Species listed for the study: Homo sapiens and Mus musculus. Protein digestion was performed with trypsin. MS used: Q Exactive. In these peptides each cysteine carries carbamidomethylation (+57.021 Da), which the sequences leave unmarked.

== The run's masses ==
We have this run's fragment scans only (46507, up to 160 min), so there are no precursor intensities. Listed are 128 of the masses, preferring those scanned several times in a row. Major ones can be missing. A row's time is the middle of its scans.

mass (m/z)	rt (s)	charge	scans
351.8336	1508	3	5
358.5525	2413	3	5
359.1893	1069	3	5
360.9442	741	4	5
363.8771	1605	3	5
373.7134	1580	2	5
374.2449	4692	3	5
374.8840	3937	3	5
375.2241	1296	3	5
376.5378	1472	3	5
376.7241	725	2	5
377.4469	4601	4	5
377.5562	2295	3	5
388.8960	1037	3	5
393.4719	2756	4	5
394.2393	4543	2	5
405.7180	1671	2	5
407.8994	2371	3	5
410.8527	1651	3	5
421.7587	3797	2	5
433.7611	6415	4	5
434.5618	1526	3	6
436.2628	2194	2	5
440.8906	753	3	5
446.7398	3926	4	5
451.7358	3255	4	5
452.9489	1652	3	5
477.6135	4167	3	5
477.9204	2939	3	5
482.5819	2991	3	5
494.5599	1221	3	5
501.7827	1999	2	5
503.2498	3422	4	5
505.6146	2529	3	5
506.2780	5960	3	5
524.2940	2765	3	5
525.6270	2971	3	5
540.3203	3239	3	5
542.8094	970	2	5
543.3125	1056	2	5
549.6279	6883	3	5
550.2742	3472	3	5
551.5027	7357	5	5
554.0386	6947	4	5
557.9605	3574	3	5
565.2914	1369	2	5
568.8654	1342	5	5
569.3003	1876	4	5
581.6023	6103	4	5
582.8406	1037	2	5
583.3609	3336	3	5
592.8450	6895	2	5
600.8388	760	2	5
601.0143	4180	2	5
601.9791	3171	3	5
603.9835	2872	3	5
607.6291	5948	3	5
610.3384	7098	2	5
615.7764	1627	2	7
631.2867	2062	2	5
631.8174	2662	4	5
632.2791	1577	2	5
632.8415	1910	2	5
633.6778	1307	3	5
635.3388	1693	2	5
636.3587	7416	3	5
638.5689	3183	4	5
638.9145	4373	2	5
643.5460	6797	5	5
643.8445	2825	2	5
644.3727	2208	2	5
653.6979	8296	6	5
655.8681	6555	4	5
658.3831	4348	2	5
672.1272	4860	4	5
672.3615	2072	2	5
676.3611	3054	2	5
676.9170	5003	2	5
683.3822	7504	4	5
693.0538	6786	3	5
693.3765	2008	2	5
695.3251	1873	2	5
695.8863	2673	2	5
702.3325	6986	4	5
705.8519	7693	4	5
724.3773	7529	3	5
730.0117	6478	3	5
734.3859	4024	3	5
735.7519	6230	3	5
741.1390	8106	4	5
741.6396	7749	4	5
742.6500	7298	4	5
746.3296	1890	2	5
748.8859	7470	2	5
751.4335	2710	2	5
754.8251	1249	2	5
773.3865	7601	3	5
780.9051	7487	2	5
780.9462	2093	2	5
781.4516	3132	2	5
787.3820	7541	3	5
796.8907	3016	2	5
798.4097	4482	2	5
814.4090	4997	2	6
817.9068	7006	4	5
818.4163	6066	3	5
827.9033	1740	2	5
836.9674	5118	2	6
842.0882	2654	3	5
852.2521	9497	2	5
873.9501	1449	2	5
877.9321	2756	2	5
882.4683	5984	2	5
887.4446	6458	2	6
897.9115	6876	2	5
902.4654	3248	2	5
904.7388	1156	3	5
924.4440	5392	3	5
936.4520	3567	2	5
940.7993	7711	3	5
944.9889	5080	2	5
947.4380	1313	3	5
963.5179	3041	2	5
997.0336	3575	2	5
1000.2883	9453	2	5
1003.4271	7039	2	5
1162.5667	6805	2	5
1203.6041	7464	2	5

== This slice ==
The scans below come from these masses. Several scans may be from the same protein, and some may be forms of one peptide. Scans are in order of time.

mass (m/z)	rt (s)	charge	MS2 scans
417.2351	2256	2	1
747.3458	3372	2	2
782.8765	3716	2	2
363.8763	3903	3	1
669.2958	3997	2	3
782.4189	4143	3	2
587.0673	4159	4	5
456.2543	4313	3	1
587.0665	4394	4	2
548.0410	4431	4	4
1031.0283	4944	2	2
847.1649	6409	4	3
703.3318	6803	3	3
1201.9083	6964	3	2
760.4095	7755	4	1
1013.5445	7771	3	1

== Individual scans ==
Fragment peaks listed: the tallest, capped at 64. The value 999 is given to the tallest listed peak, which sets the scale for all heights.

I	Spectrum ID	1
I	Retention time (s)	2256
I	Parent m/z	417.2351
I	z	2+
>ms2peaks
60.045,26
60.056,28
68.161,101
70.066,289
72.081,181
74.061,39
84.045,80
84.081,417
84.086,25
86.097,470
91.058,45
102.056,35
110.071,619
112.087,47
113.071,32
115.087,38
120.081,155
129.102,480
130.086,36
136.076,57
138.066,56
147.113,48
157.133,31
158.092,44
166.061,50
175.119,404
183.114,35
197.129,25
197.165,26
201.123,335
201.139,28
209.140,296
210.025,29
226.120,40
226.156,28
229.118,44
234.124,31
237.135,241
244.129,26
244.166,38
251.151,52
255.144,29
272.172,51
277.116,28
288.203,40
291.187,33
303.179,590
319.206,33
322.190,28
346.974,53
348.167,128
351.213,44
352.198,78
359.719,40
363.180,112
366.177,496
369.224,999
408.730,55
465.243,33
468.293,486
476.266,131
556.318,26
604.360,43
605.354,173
Shortlist: {"DIHVPPR": "99%"}
Labelled peaks: 70.07 [imm. P], 72.08 [imm. V], 86.10 [imm. L/I], 110.07 [imm. H], 112.09 [imm. R-NH3], 158.09 [y1-NH3], 175.12 [y1], 197.13 [int. VP], 201.12 [a2], 209.14 [int. HV-CO], 229.12 [b2], 237.14 [int. HV], 251.15 [int. IH], 255.14 [y2-NH3], 272.17 [y2], 303.18 [y5++], 348.17 [b3-H2O], 351.21 [y3-H2O], 352.20 [y3-NH3], 359.72 [y6++], 366.18 [b3], 369.22 [y3], 465.24 [b4], 468.29 [y4], 605.35 [y5]

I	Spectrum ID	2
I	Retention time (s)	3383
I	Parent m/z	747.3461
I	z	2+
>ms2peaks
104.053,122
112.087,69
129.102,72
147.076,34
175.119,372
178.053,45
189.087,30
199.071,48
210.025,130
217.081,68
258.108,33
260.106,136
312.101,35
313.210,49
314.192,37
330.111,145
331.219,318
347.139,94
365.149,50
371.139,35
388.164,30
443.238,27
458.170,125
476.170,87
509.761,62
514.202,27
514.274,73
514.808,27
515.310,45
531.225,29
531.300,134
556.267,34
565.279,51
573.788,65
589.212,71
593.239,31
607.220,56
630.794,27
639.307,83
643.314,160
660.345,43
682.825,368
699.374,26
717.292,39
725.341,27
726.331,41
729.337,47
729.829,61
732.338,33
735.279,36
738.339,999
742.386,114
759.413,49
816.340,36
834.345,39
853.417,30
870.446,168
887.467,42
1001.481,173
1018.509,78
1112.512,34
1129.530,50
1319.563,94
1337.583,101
Shortlist: {"ESMQMQVEAERR": "99%"}
Labelled peaks: 104.05 [imm. M], 112.09 [imm. R-NH3], 175.12 [y1], 189.09 [a2], 199.07 [b2-H2O], 217.08 [b2], 260.11 [int. MQ], 313.21 [y2-H2O], 314.19 [y2-NH3], 330.11 [b3-H2O], 331.22 [y2], 347.14 [int. SMQ], 388.16 [int. QMQ], 443.24 [y3-NH3], 458.17 [b4-H2O], 509.76 [y8++], 514.27 [y4-NH3], 531.30 [y4], 565.28 [y9-NH3++], 573.79 [y9++], 589.21 [b5-H2O], 607.22 [b5], 630.79 [y10-NH3++], 639.31 [y10++], 643.31 [y5-NH3], 660.35 [y5], 682.83 [y11++], 735.28 [b6], 738.34 [prec-H2O++], 742.39 [y6-NH3], 759.41 [y6], 816.34 [b7-H2O], 834.35 [b7], 870.45 [y7-NH3], 887.47 [y7], 1001.48 [y8-NH3], 1018.51 [y8], 1129.53 [y9-NH3], 1319.56 [b11]

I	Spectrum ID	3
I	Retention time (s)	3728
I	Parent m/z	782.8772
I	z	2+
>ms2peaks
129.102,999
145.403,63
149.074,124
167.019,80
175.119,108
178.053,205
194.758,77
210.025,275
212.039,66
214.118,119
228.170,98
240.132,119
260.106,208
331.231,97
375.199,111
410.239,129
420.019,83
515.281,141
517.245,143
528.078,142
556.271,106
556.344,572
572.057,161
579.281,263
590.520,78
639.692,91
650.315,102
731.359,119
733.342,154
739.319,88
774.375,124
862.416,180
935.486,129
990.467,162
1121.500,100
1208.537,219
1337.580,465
Shortlist: {"VKESMQMQVEAER": "99%"}
Labelled peaks: 175.12 [y1], 228.17 [b2], 375.20 [y3], 733.34 [y12++], 862.42 [y7], 990.47 [y8], 1121.50 [y9], 1208.54 [y10], 1337.58 [y11]

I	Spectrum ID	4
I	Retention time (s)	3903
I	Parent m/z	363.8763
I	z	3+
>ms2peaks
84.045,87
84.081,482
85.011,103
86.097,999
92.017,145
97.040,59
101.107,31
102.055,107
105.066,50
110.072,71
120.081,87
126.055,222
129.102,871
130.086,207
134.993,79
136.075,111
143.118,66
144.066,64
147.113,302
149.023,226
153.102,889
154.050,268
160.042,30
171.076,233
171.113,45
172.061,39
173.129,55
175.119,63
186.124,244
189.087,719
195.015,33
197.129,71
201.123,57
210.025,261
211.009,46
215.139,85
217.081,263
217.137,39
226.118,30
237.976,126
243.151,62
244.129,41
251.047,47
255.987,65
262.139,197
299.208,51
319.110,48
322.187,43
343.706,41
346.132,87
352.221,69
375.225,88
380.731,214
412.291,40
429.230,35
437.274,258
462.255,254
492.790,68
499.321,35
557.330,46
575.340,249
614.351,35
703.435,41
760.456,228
Shortlist: {"SELGKLSLDK": "99%"}
Labelled peaks: 84.05 [imm. E-H2O], 84.08 [imm. K-NH3], 86.10 [imm. L/I], 101.11 [imm. K], 102.06 [imm. E], 129.10 [y1-H2O], 130.09 [y1-NH3], 143.12 [int. LG-CO], 147.11 [y1], 171.11 [int. LG], 173.13 [int. LS-CO], 186.12 [int. GK], 189.09 [a2], 201.12 [int. LS], 217.08 [b2], 244.13 [y2-H2O], 262.14 [y2], 299.21 [int. LGK], 343.71 [y6-NH3++], 352.22 [y6++], 375.23 [y3], 380.73 [y7++], 412.29 [int. LGKL], 437.27 [y8++], 462.26 [y4], 492.79 [y9-H2O++], 557.33 [y5-H2O], 575.34 [y5], 703.44 [y6], 760.46 [y7]

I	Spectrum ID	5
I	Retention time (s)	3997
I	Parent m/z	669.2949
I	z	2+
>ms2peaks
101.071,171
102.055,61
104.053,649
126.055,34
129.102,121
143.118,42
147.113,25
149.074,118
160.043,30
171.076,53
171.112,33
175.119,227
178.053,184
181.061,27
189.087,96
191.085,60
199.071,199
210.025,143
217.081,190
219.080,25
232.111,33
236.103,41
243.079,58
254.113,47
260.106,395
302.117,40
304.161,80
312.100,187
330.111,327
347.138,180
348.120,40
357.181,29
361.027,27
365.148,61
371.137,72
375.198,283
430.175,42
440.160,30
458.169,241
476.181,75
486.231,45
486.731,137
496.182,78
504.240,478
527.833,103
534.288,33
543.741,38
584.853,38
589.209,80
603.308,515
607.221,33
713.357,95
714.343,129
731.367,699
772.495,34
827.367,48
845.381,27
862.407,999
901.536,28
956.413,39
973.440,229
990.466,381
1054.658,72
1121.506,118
Relative to scan 2, this peptide measures about 156.10 Da lighter. Shared peaks include that scan's b2, b5 and y1. Shifted by that mass: scan 2's y4 to 375.20 (y3 here), y5 to 504.24 (y4 here), y6 to 603.31 (y5 here), y7 to 731.37 (y6 here), y8 to 862.41 (y7 here).
Shortlist: {"ESMQMQVEAER": "99%"}
Labelled peaks: 101.07 [imm. Q], 102.06 [a1], 104.05 [imm. M], 175.12 [y1], 189.09 [a2], 191.09 [int. SM-CO], 199.07 [b2-H2O], 217.08 [b2], 219.08 [int. SM], 232.11 [int. MQ-CO], 260.11 [int. MQ], 304.16 [y2], 330.11 [b3-H2O], 347.14 [int. SMQ], 348.12 [b3], 375.20 [y3], 458.17 [b4-H2O], 476.18 [b4], 486.23 [y4-H2O], 486.73 [y8-H2O++], 504.24 [y4], 589.21 [b5-H2O], 603.31 [y5], 607.22 [b5], 713.36 [y6-H2O], 714.34 [y6-NH3], 731.37 [y6], 845.38 [y7-NH3], 862.41 [y7], 973.44 [y8-NH3], 990.47 [y8], 1121.51 [y9]

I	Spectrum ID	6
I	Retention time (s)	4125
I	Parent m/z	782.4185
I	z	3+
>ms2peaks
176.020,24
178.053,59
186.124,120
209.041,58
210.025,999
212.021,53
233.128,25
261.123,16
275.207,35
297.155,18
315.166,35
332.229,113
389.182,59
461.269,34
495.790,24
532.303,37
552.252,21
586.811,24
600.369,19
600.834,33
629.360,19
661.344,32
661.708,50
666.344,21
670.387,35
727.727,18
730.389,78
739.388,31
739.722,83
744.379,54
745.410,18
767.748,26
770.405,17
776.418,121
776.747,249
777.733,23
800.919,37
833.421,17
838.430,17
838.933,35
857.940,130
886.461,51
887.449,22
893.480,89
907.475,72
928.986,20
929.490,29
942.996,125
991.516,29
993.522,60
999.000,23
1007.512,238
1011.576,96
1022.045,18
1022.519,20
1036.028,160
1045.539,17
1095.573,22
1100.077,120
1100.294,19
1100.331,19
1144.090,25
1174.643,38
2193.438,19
Shortlist: {"RATVLESEGTRESAINVAEGKK": "90%"}
Labelled peaks: 186.12 [int. GK], 275.21 [y2], 297.16 [int. EGK-H2O], 315.17 [int. EGK], 332.23 [y3], 461.27 [y4], 532.30 [y5], 670.39 [b6], 730.39 [y14++], 744.38 [b14++], 745.41 [y7], 776.42 [prec-H2O+++], 776.75 [prec-NH3+++], 800.92 [b15++], 838.43 [y16++], 838.93 [y16++ iso1], 857.94 [b16++], 886.46 [b8], 907.48 [b17++], 943.00 [b18++], 999.00 [b19-NH3++], 1007.51 [b19++], 1036.03 [b20++], 1100.08 [b21++]

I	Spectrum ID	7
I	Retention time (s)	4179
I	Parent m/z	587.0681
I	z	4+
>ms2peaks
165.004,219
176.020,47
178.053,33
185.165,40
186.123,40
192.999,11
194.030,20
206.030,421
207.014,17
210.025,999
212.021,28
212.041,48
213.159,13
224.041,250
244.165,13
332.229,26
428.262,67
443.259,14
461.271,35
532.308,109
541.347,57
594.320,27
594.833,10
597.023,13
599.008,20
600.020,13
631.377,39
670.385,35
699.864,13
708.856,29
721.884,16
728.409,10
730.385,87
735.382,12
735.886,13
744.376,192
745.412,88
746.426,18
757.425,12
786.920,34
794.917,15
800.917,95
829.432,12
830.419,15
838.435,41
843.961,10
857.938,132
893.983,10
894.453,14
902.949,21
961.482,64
The same neutral mass as scan 6, in a different charge state. The peaks in common include scan 6's b14++, b15++, b16++, y3, y4, y5, y7 and y16++.
Shortlist: {"RATVLESEGTRESAINVAEGKK": "99%"}
Labelled peaks: 332.23 [y3], 428.26 [b4], 443.26 [y4-H2O], 461.27 [y4], 532.31 [y5], 541.35 [b5], 631.38 [y6], 670.39 [b6], 708.86 [b13++], 721.88 [y14-NH3++], 744.38 [b14++], 745.41 [y7], 757.43 [b7], 794.92 [y15++], 800.92 [b15++], 829.43 [y16-H2O++], 838.44 [y16++], 857.94 [b16++], 902.95 [y17++]

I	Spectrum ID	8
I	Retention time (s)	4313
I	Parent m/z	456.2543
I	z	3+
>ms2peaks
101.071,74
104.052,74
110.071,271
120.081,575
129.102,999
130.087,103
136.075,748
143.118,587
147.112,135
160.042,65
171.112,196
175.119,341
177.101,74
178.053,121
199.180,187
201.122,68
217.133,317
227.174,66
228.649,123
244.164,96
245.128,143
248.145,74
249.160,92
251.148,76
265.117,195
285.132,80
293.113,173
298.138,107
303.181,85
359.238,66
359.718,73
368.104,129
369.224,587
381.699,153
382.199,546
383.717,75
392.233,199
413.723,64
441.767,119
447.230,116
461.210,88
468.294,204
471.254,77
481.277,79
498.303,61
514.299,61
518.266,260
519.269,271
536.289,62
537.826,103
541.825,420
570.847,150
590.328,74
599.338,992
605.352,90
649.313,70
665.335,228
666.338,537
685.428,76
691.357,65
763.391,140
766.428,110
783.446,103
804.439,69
Relative to scan 1, the neutral mass is about 533.29 Da heavier. The peaks in common include that scan's y1, y3, y4, y5, y5++ and y6++.
Shortlist: {"YEIKDIHVPPR": "99%"}
Labelled peaks: 110.07 [imm. H], 136.08 [imm. Y], 175.12 [y1], 265.12 [a2], 293.11 [b2], 303.18 [y5++], 359.72 [y6++], 369.22 [y3], 381.70 [b6++], 468.29 [y4], 481.28 [y8++], 537.83 [y9++], 605.35 [y5], 649.31 [b5]

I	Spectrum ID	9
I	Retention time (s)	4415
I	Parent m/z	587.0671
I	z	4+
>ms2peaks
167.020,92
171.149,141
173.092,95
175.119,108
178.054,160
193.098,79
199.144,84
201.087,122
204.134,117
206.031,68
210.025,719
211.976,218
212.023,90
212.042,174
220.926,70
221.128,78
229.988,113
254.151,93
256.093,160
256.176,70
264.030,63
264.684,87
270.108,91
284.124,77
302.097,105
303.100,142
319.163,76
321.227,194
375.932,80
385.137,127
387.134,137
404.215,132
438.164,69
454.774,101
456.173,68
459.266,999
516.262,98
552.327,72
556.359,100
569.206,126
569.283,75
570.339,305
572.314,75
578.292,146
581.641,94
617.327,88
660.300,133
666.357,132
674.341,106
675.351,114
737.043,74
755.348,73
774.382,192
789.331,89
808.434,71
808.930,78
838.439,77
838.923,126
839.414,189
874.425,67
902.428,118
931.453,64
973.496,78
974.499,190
Shortlist: {"KRATVLESEGTRESAINVAEGK": "90%"}
Labelled peaks: 204.13 [y2], 404.22 [y4], 556.36 [b5], 617.33 [y6], 666.36 [y13++], 774.38 [y15++], 808.43 [b15++], 808.93 [b15++ iso1], 838.92 [y16++]

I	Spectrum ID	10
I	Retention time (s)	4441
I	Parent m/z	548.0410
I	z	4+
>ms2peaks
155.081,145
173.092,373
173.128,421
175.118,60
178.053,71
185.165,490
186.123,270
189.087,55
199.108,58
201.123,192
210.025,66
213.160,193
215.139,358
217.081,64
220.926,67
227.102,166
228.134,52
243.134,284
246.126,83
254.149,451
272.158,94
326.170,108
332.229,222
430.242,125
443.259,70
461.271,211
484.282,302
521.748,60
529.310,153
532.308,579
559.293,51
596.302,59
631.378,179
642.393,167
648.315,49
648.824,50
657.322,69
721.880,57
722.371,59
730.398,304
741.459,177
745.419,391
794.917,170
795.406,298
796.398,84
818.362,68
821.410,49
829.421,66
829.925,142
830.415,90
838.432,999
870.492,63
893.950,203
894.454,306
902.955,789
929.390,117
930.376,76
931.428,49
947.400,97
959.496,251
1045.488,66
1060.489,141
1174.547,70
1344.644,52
Relative to scan 6, this peptide measures about 156.10 Da lighter. Recurring here: that scan's y3, y4, y5, y7, y14++ and y16++. Shifted by that mass, divided by the ion's charge: that scan's b17++ to 829.42 (b16++ here).
Shortlist: {"ATVLESEGTRESAINVAEGKK": "99%"}
Labelled peaks: 155.08 [b2-H2O], 173.09 [b2], 173.13 [int. TV-CO], 185.17 [int. VL-CO], 186.12 [int. GK], 189.09 [int. ES-CO], 201.12 [int. TV], 213.16 [int. VL], 215.14 [int. LE-CO], 217.08 [int. ES], 228.13 [int. IN], 243.13 [int. LE], 254.15 [b3-H2O], 272.16 [b3], 332.23 [y3], 443.26 [y4-H2O], 461.27 [y4], 532.31 [y5], 559.29 [y16+++], 631.38 [y6], 657.32 [b13-H2O++], 721.88 [y14-NH3++], 730.40 [y14++], 745.42 [y7], 794.92 [y15++], 829.42 [b16++], 829.93 [y16-NH3++], 838.43 [y16++], 893.95 [y17-H2O++], 894.45 [y17-H2O++ iso1], 902.96 [y17++], 959.50 [y18++]

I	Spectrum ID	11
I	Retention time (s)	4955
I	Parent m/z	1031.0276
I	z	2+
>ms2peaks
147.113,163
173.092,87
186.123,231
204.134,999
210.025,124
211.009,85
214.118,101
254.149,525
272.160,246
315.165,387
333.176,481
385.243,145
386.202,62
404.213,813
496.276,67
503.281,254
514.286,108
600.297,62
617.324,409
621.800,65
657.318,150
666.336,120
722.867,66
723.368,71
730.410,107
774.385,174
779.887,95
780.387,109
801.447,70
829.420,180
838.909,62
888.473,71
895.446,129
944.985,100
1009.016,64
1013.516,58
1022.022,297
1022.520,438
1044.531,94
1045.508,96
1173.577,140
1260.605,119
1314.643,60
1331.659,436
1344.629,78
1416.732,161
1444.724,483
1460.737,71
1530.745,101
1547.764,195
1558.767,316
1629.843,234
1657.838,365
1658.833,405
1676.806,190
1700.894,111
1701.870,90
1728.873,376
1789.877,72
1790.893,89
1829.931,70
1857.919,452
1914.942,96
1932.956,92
Relative to scan 10, this peptide measures about 128.09 Da lighter. Recurring here: that scan's b2, b3 and b16++. Shifted by that mass: scan 10's y3 to 204.13 (y2 here), y4 to 333.18 (y3 here), y5 to 404.21 (y4 here), y6 to 503.28 (y5 here), y7 to 617.32 (y6 here).
Shortlist: {"ATVLESEGTRESAINVAEGK": "99%"}
Labelled peaks: 147.11 [y1], 173.09 [b2], 186.12 [y2-H2O], 204.13 [y2], 214.12 [int. NV], 254.15 [b3-H2O], 272.16 [b3], 315.17 [y3-H2O], 333.18 [y3], 385.24 [b4], 386.20 [y4-H2O], 404.21 [y4], 496.28 [b5-H2O], 503.28 [y5], 514.29 [b5], 600.30 [y6-NH3], 617.32 [y6], 621.80 [b12-H2O++], 657.32 [b13-H2O++], 722.87 [b14++], 723.37 [b14++ iso1], 730.41 [y7], 774.39 [y15++], 779.89 [b15++], 780.39 [b15++ iso1], 801.45 [y8], 829.42 [b16++], 838.91 [y16++], 888.47 [y9], 895.45 [y17++], 944.99 [y18++], 1022.02 [prec-H2O++], 1022.52 [prec-NH3++], 1044.53 [b10], 1173.58 [b11], 1260.61 [b12], 1416.73 [a14], 1444.72 [b14], 1460.74 [y14], 1530.75 [y15-NH3], 1547.76 [y15], 1558.77 [b15], 1629.84 [a16], 1657.84 [b16], 1658.83 [b16 iso1], 1676.81 [y16], 1728.87 [b17], 1789.88 [y17], 1790.89 [y17 iso1], 1829.93 [a18], 1857.92 [b18], 1914.94 [b19]

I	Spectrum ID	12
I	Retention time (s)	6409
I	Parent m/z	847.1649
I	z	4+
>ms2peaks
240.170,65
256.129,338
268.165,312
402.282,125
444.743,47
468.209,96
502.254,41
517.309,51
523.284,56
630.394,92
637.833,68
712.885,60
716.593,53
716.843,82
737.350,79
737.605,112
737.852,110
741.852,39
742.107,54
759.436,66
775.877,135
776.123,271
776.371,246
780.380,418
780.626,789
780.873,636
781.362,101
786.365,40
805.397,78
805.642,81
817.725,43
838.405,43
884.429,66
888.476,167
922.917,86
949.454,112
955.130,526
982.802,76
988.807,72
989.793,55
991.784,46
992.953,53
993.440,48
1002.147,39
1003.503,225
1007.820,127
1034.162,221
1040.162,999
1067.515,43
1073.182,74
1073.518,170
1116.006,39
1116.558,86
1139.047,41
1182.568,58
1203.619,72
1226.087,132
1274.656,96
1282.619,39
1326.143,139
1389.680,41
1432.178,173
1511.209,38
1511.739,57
Shortlist: {"APVPGTPDSLSSGSSRDVQGTDASLDEELDRVK": "99%"}
Labelled peaks: 240.17 [a3], 256.13 [int. PGT], 268.17 [b3], 402.28 [y3], 444.74 [y7++], 468.21 [int. PGTPD], 502.25 [y8++], 517.31 [y4], 523.28 [b6], 630.39 [y5], 637.83 [y11++], 737.35 [y13-NH3++], 737.85 [y13-NH3++ iso1], 759.44 [y6], 817.73 [y23+++], 838.41 [y15++], 884.43 [y25+++], 888.48 [y7], 955.13 [y27+++], 988.81 [y28+++], 1003.50 [y8], 1007.82 [y29+++], 1040.16 [y30+++], 1073.18 [y31+++], 1073.52 [y31+++ iso1], 1139.05 [y21++], 1182.57 [y22++], 1203.62 [y10], 1226.09 [y23++], 1274.66 [y11], 1282.62 [y24++], 1326.14 [y25++], 1389.68 [y12], 1432.18 [y27++], 1511.21 [y29++]

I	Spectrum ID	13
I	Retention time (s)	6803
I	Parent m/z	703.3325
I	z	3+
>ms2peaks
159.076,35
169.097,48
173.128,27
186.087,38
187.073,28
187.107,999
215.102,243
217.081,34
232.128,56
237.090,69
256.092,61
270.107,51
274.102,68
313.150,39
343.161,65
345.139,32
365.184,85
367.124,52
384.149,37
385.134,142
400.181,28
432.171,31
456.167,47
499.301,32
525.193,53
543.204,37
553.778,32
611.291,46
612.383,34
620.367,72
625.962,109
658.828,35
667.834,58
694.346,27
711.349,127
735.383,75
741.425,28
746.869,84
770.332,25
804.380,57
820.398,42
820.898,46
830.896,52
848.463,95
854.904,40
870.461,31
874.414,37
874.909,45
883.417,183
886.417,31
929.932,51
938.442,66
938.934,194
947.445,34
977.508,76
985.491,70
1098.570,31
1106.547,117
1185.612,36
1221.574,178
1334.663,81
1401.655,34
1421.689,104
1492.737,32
Shortlist: {"DVQGTDASLDEELDRVKMS": "99%"}
Labelled peaks: 159.08 [int. GT], 186.09 [int. QG], 187.11 [a2], 215.10 [b2], 217.08 [int. TD], 237.09 [y2], 256.09 [int. GTD-H2O], 274.10 [int. GTD], 343.16 [b3], 345.14 [int. GTDA], 365.18 [y3], 400.18 [b4], 499.30 [int. DRVK], 553.78 [y9++], 611.29 [y10++], 658.83 [y11-H2O++], 667.83 [y11++], 711.35 [y12++], 735.38 [y6], 746.87 [y13++], 804.38 [y14++], 848.46 [y7], 854.90 [y15++], 874.41 [y16-H2O++], 874.91 [y16-NH3++], 883.42 [y16++], 938.44 [y17-H2O++], 938.93 [y17-NH3++], 947.45 [y17++], 977.51 [y8], 1106.55 [y9], 1221.57 [y10], 1334.66 [y11], 1421.69 [y12], 1492.74 [y13]

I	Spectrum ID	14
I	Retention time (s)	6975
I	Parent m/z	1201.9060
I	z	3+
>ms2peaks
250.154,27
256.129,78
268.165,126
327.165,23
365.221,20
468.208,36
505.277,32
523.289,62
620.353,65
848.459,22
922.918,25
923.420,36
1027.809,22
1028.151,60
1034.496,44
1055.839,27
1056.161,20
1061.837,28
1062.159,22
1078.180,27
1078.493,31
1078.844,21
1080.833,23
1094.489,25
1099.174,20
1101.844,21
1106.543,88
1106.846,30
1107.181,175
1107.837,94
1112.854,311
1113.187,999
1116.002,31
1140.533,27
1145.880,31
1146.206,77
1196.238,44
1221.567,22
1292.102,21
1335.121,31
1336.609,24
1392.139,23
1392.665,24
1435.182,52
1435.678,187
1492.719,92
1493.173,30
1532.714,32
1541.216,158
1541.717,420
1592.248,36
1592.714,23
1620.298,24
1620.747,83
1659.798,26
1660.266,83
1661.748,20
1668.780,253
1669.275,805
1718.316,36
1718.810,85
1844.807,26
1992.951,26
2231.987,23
Compared with scan 12, this peptide measures about 218.07 Da heavier. Recurring here: that scan's b3 and b6. Moved by the same mass: that scan's y3 to 620.35 (y5 here), y5 to 848.46 (y7 here), y7 to 1106.54 (y9 here), y8 to 1221.57 (y10 here), y11 to 1492.72 (y13 here).
Shortlist: {"APVPGTPDSLSSGSSRDVQGTDASLDEELDRVKMS": "90%"}
Labelled peaks: 250.15 [b3-H2O], 256.13 [int. PGT], 268.17 [b3], 365.22 [b4], 468.21 [int. PGTPD], 505.28 [b6-H2O], 523.29 [b6], 620.35 [y5], 848.46 [y7], 1106.54 [y9], 1112.85 [y32+++], 1113.19 [y32+++ iso1], 1145.88 [y33+++], 1146.21 [y33+++ iso1], 1196.24 [prec-NH3+++], 1221.57 [y10], 1335.12 [y25++], 1435.18 [b29++], 1492.72 [y13], 1532.71 [y29-NH3++], 1541.22 [y29++], 1541.72 [y29++ iso1], 1620.30 [b32++], 1659.80 [y32-H2O++], 1660.27 [y32-NH3++], 1668.78 [y32++], 1669.28 [y32++ iso1], 1718.32 [y33++], 1718.81 [y33++ iso1], 1992.95 [y18]

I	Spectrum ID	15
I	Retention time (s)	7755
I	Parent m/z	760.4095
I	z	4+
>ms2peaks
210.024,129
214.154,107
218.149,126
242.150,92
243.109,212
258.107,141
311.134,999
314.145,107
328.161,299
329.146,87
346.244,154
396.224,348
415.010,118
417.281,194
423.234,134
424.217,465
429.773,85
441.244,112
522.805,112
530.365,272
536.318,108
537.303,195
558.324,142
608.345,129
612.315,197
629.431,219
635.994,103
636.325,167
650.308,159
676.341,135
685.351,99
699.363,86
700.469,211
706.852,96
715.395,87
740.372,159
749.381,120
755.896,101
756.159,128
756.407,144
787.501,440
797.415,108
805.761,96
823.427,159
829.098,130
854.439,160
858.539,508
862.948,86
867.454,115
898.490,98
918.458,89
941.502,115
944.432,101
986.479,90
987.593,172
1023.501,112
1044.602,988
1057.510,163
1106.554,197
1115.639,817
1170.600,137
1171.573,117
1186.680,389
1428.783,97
Shortlist: {"QAQILASEAEKAEQINQAAGEASAVLAKAK": "99%"}
Labelled peaks: 214.15 [int. QI-CO], 218.15 [y2], 242.15 [int. QI], 243.11 [int. NQ], 258.11 [int. EQ], 311.13 [b3-NH3], 314.15 [int. NQA], 328.16 [b3], 329.15 [int. AEQ], 346.24 [y3], 417.28 [y4], 423.23 [b4-H2O], 424.22 [b4-NH3], 429.77 [y9++], 441.24 [b4], 522.81 [y11++], 530.37 [y5], 536.32 [b5-H2O], 537.30 [b5-NH3], 558.32 [y12++], 608.35 [b6-NH3], 612.32 [b12-NH3++], 629.43 [y6], 676.34 [b13-H2O++], 685.35 [b13++], 700.47 [y7], 740.37 [b14-H2O++], 749.38 [b14++], 787.50 [y8], 797.42 [b15-NH3++], 823.43 [b8-H2O], 829.10 [y25+++], 858.54 [y9], 862.95 [b16++], 918.46 [b17-NH3++], 1023.50 [b10-H2O], 1044.60 [y11], 1115.64 [y12], 1186.68 [y13], 1428.78 [y15]

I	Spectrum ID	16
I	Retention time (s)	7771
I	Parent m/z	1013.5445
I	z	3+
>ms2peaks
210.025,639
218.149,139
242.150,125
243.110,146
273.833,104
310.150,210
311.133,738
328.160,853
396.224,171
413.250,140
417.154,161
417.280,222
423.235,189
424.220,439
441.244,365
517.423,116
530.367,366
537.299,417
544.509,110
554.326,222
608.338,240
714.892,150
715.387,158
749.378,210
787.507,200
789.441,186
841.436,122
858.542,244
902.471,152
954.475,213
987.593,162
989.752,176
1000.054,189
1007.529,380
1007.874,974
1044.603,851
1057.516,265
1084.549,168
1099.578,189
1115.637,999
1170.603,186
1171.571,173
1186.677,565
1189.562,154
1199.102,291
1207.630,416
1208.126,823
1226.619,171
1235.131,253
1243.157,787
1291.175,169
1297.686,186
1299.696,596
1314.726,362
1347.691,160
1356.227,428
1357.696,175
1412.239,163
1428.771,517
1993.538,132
Same neutral mass as scan 15, in a different charge state and at about the same time. Recurring here: scan 15's y4, y5, y8, y9, y11, y12, y13 and y15.
Shortlist: {"QAQILASEAEKAEQINQAAGEASAVLAKAK": "99%"}
Labelled peaks: 218.15 [y2], 242.15 [int. QI], 243.11 [int. NQ], 310.15 [b3-H2O], 311.13 [b3-NH3], 328.16 [b3], 413.25 [a4], 417.28 [y4], 423.24 [b4-H2O], 424.22 [b4-NH3], 441.24 [b4], 530.37 [y5], 537.30 [b5-NH3], 554.33 [b5], 608.34 [b6-NH3], 714.89 [y15++], 715.39 [y15++ iso1], 749.38 [b14++], 787.51 [y8], 841.44 [b8], 858.54 [y9], 987.59 [y10], 1007.53 [prec-H2O+++], 1007.87 [prec-NH3+++], 1044.60 [y11], 1099.58 [y22++], 1115.64 [y12], 1186.68 [y13], 1199.10 [y24-NH3++], 1207.63 [y24++], 1208.13 [y24++ iso1], 1243.16 [y25++], 1291.18 [y26-NH3++], 1297.69 [y14-NH3], 1299.70 [y26++], 1314.73 [y14], 1356.23 [y27++], 1428.77 [y15]

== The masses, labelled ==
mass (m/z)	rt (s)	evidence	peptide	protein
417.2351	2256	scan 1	DIHVPPR	STOML2
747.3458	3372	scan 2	ESMQMQVEAERR	STOML2
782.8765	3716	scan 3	VKESMQMQVEAER	STOML2
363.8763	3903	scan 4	SELGKLSLDK	STOML2
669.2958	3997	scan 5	ESMQMQVEAER	STOML2
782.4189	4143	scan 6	RATVLESEGTRESAINVAEGKK	STOML2
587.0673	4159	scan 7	RATVLESEGTRESAINVAEGKK	STOML2
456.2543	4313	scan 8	YEIKDIHVPPR	STOML2
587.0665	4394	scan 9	KRATVLESEGTRESAINVAEGK	STOML2
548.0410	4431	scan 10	ATVLESEGTRESAINVAEGKK	STOML2
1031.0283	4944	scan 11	ATVLESEGTRESAINVAEGK	STOML2
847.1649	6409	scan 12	APVPGTPDSLSSGSSRDVQGTDASLDEELDRVK	STOML2
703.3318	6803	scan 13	DVQGTDASLDEELDRVKMS	STOML2
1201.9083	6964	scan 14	APVPGTPDSLSSGSSRDVQGTDASLDEELDRVKMS	STOML2
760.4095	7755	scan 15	QAQILASEAEKAEQINQAAGEASAVLAKAK	STOML2
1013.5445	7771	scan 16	QAQILASEAEKAEQINQAAGEASAVLAKAK	STOML2

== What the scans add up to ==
- Scans 1, 2, 3, 4, 5, 6, 7, 8, 9, 10, 11, 12, 13, 14, 15 and 16: 14 peptides of Stomatin-like protein 2, mitochondrial (STOML2, Q9UJZ1). These scans cover residues 136-145, 175-252 and 322-356 of its 356 residues.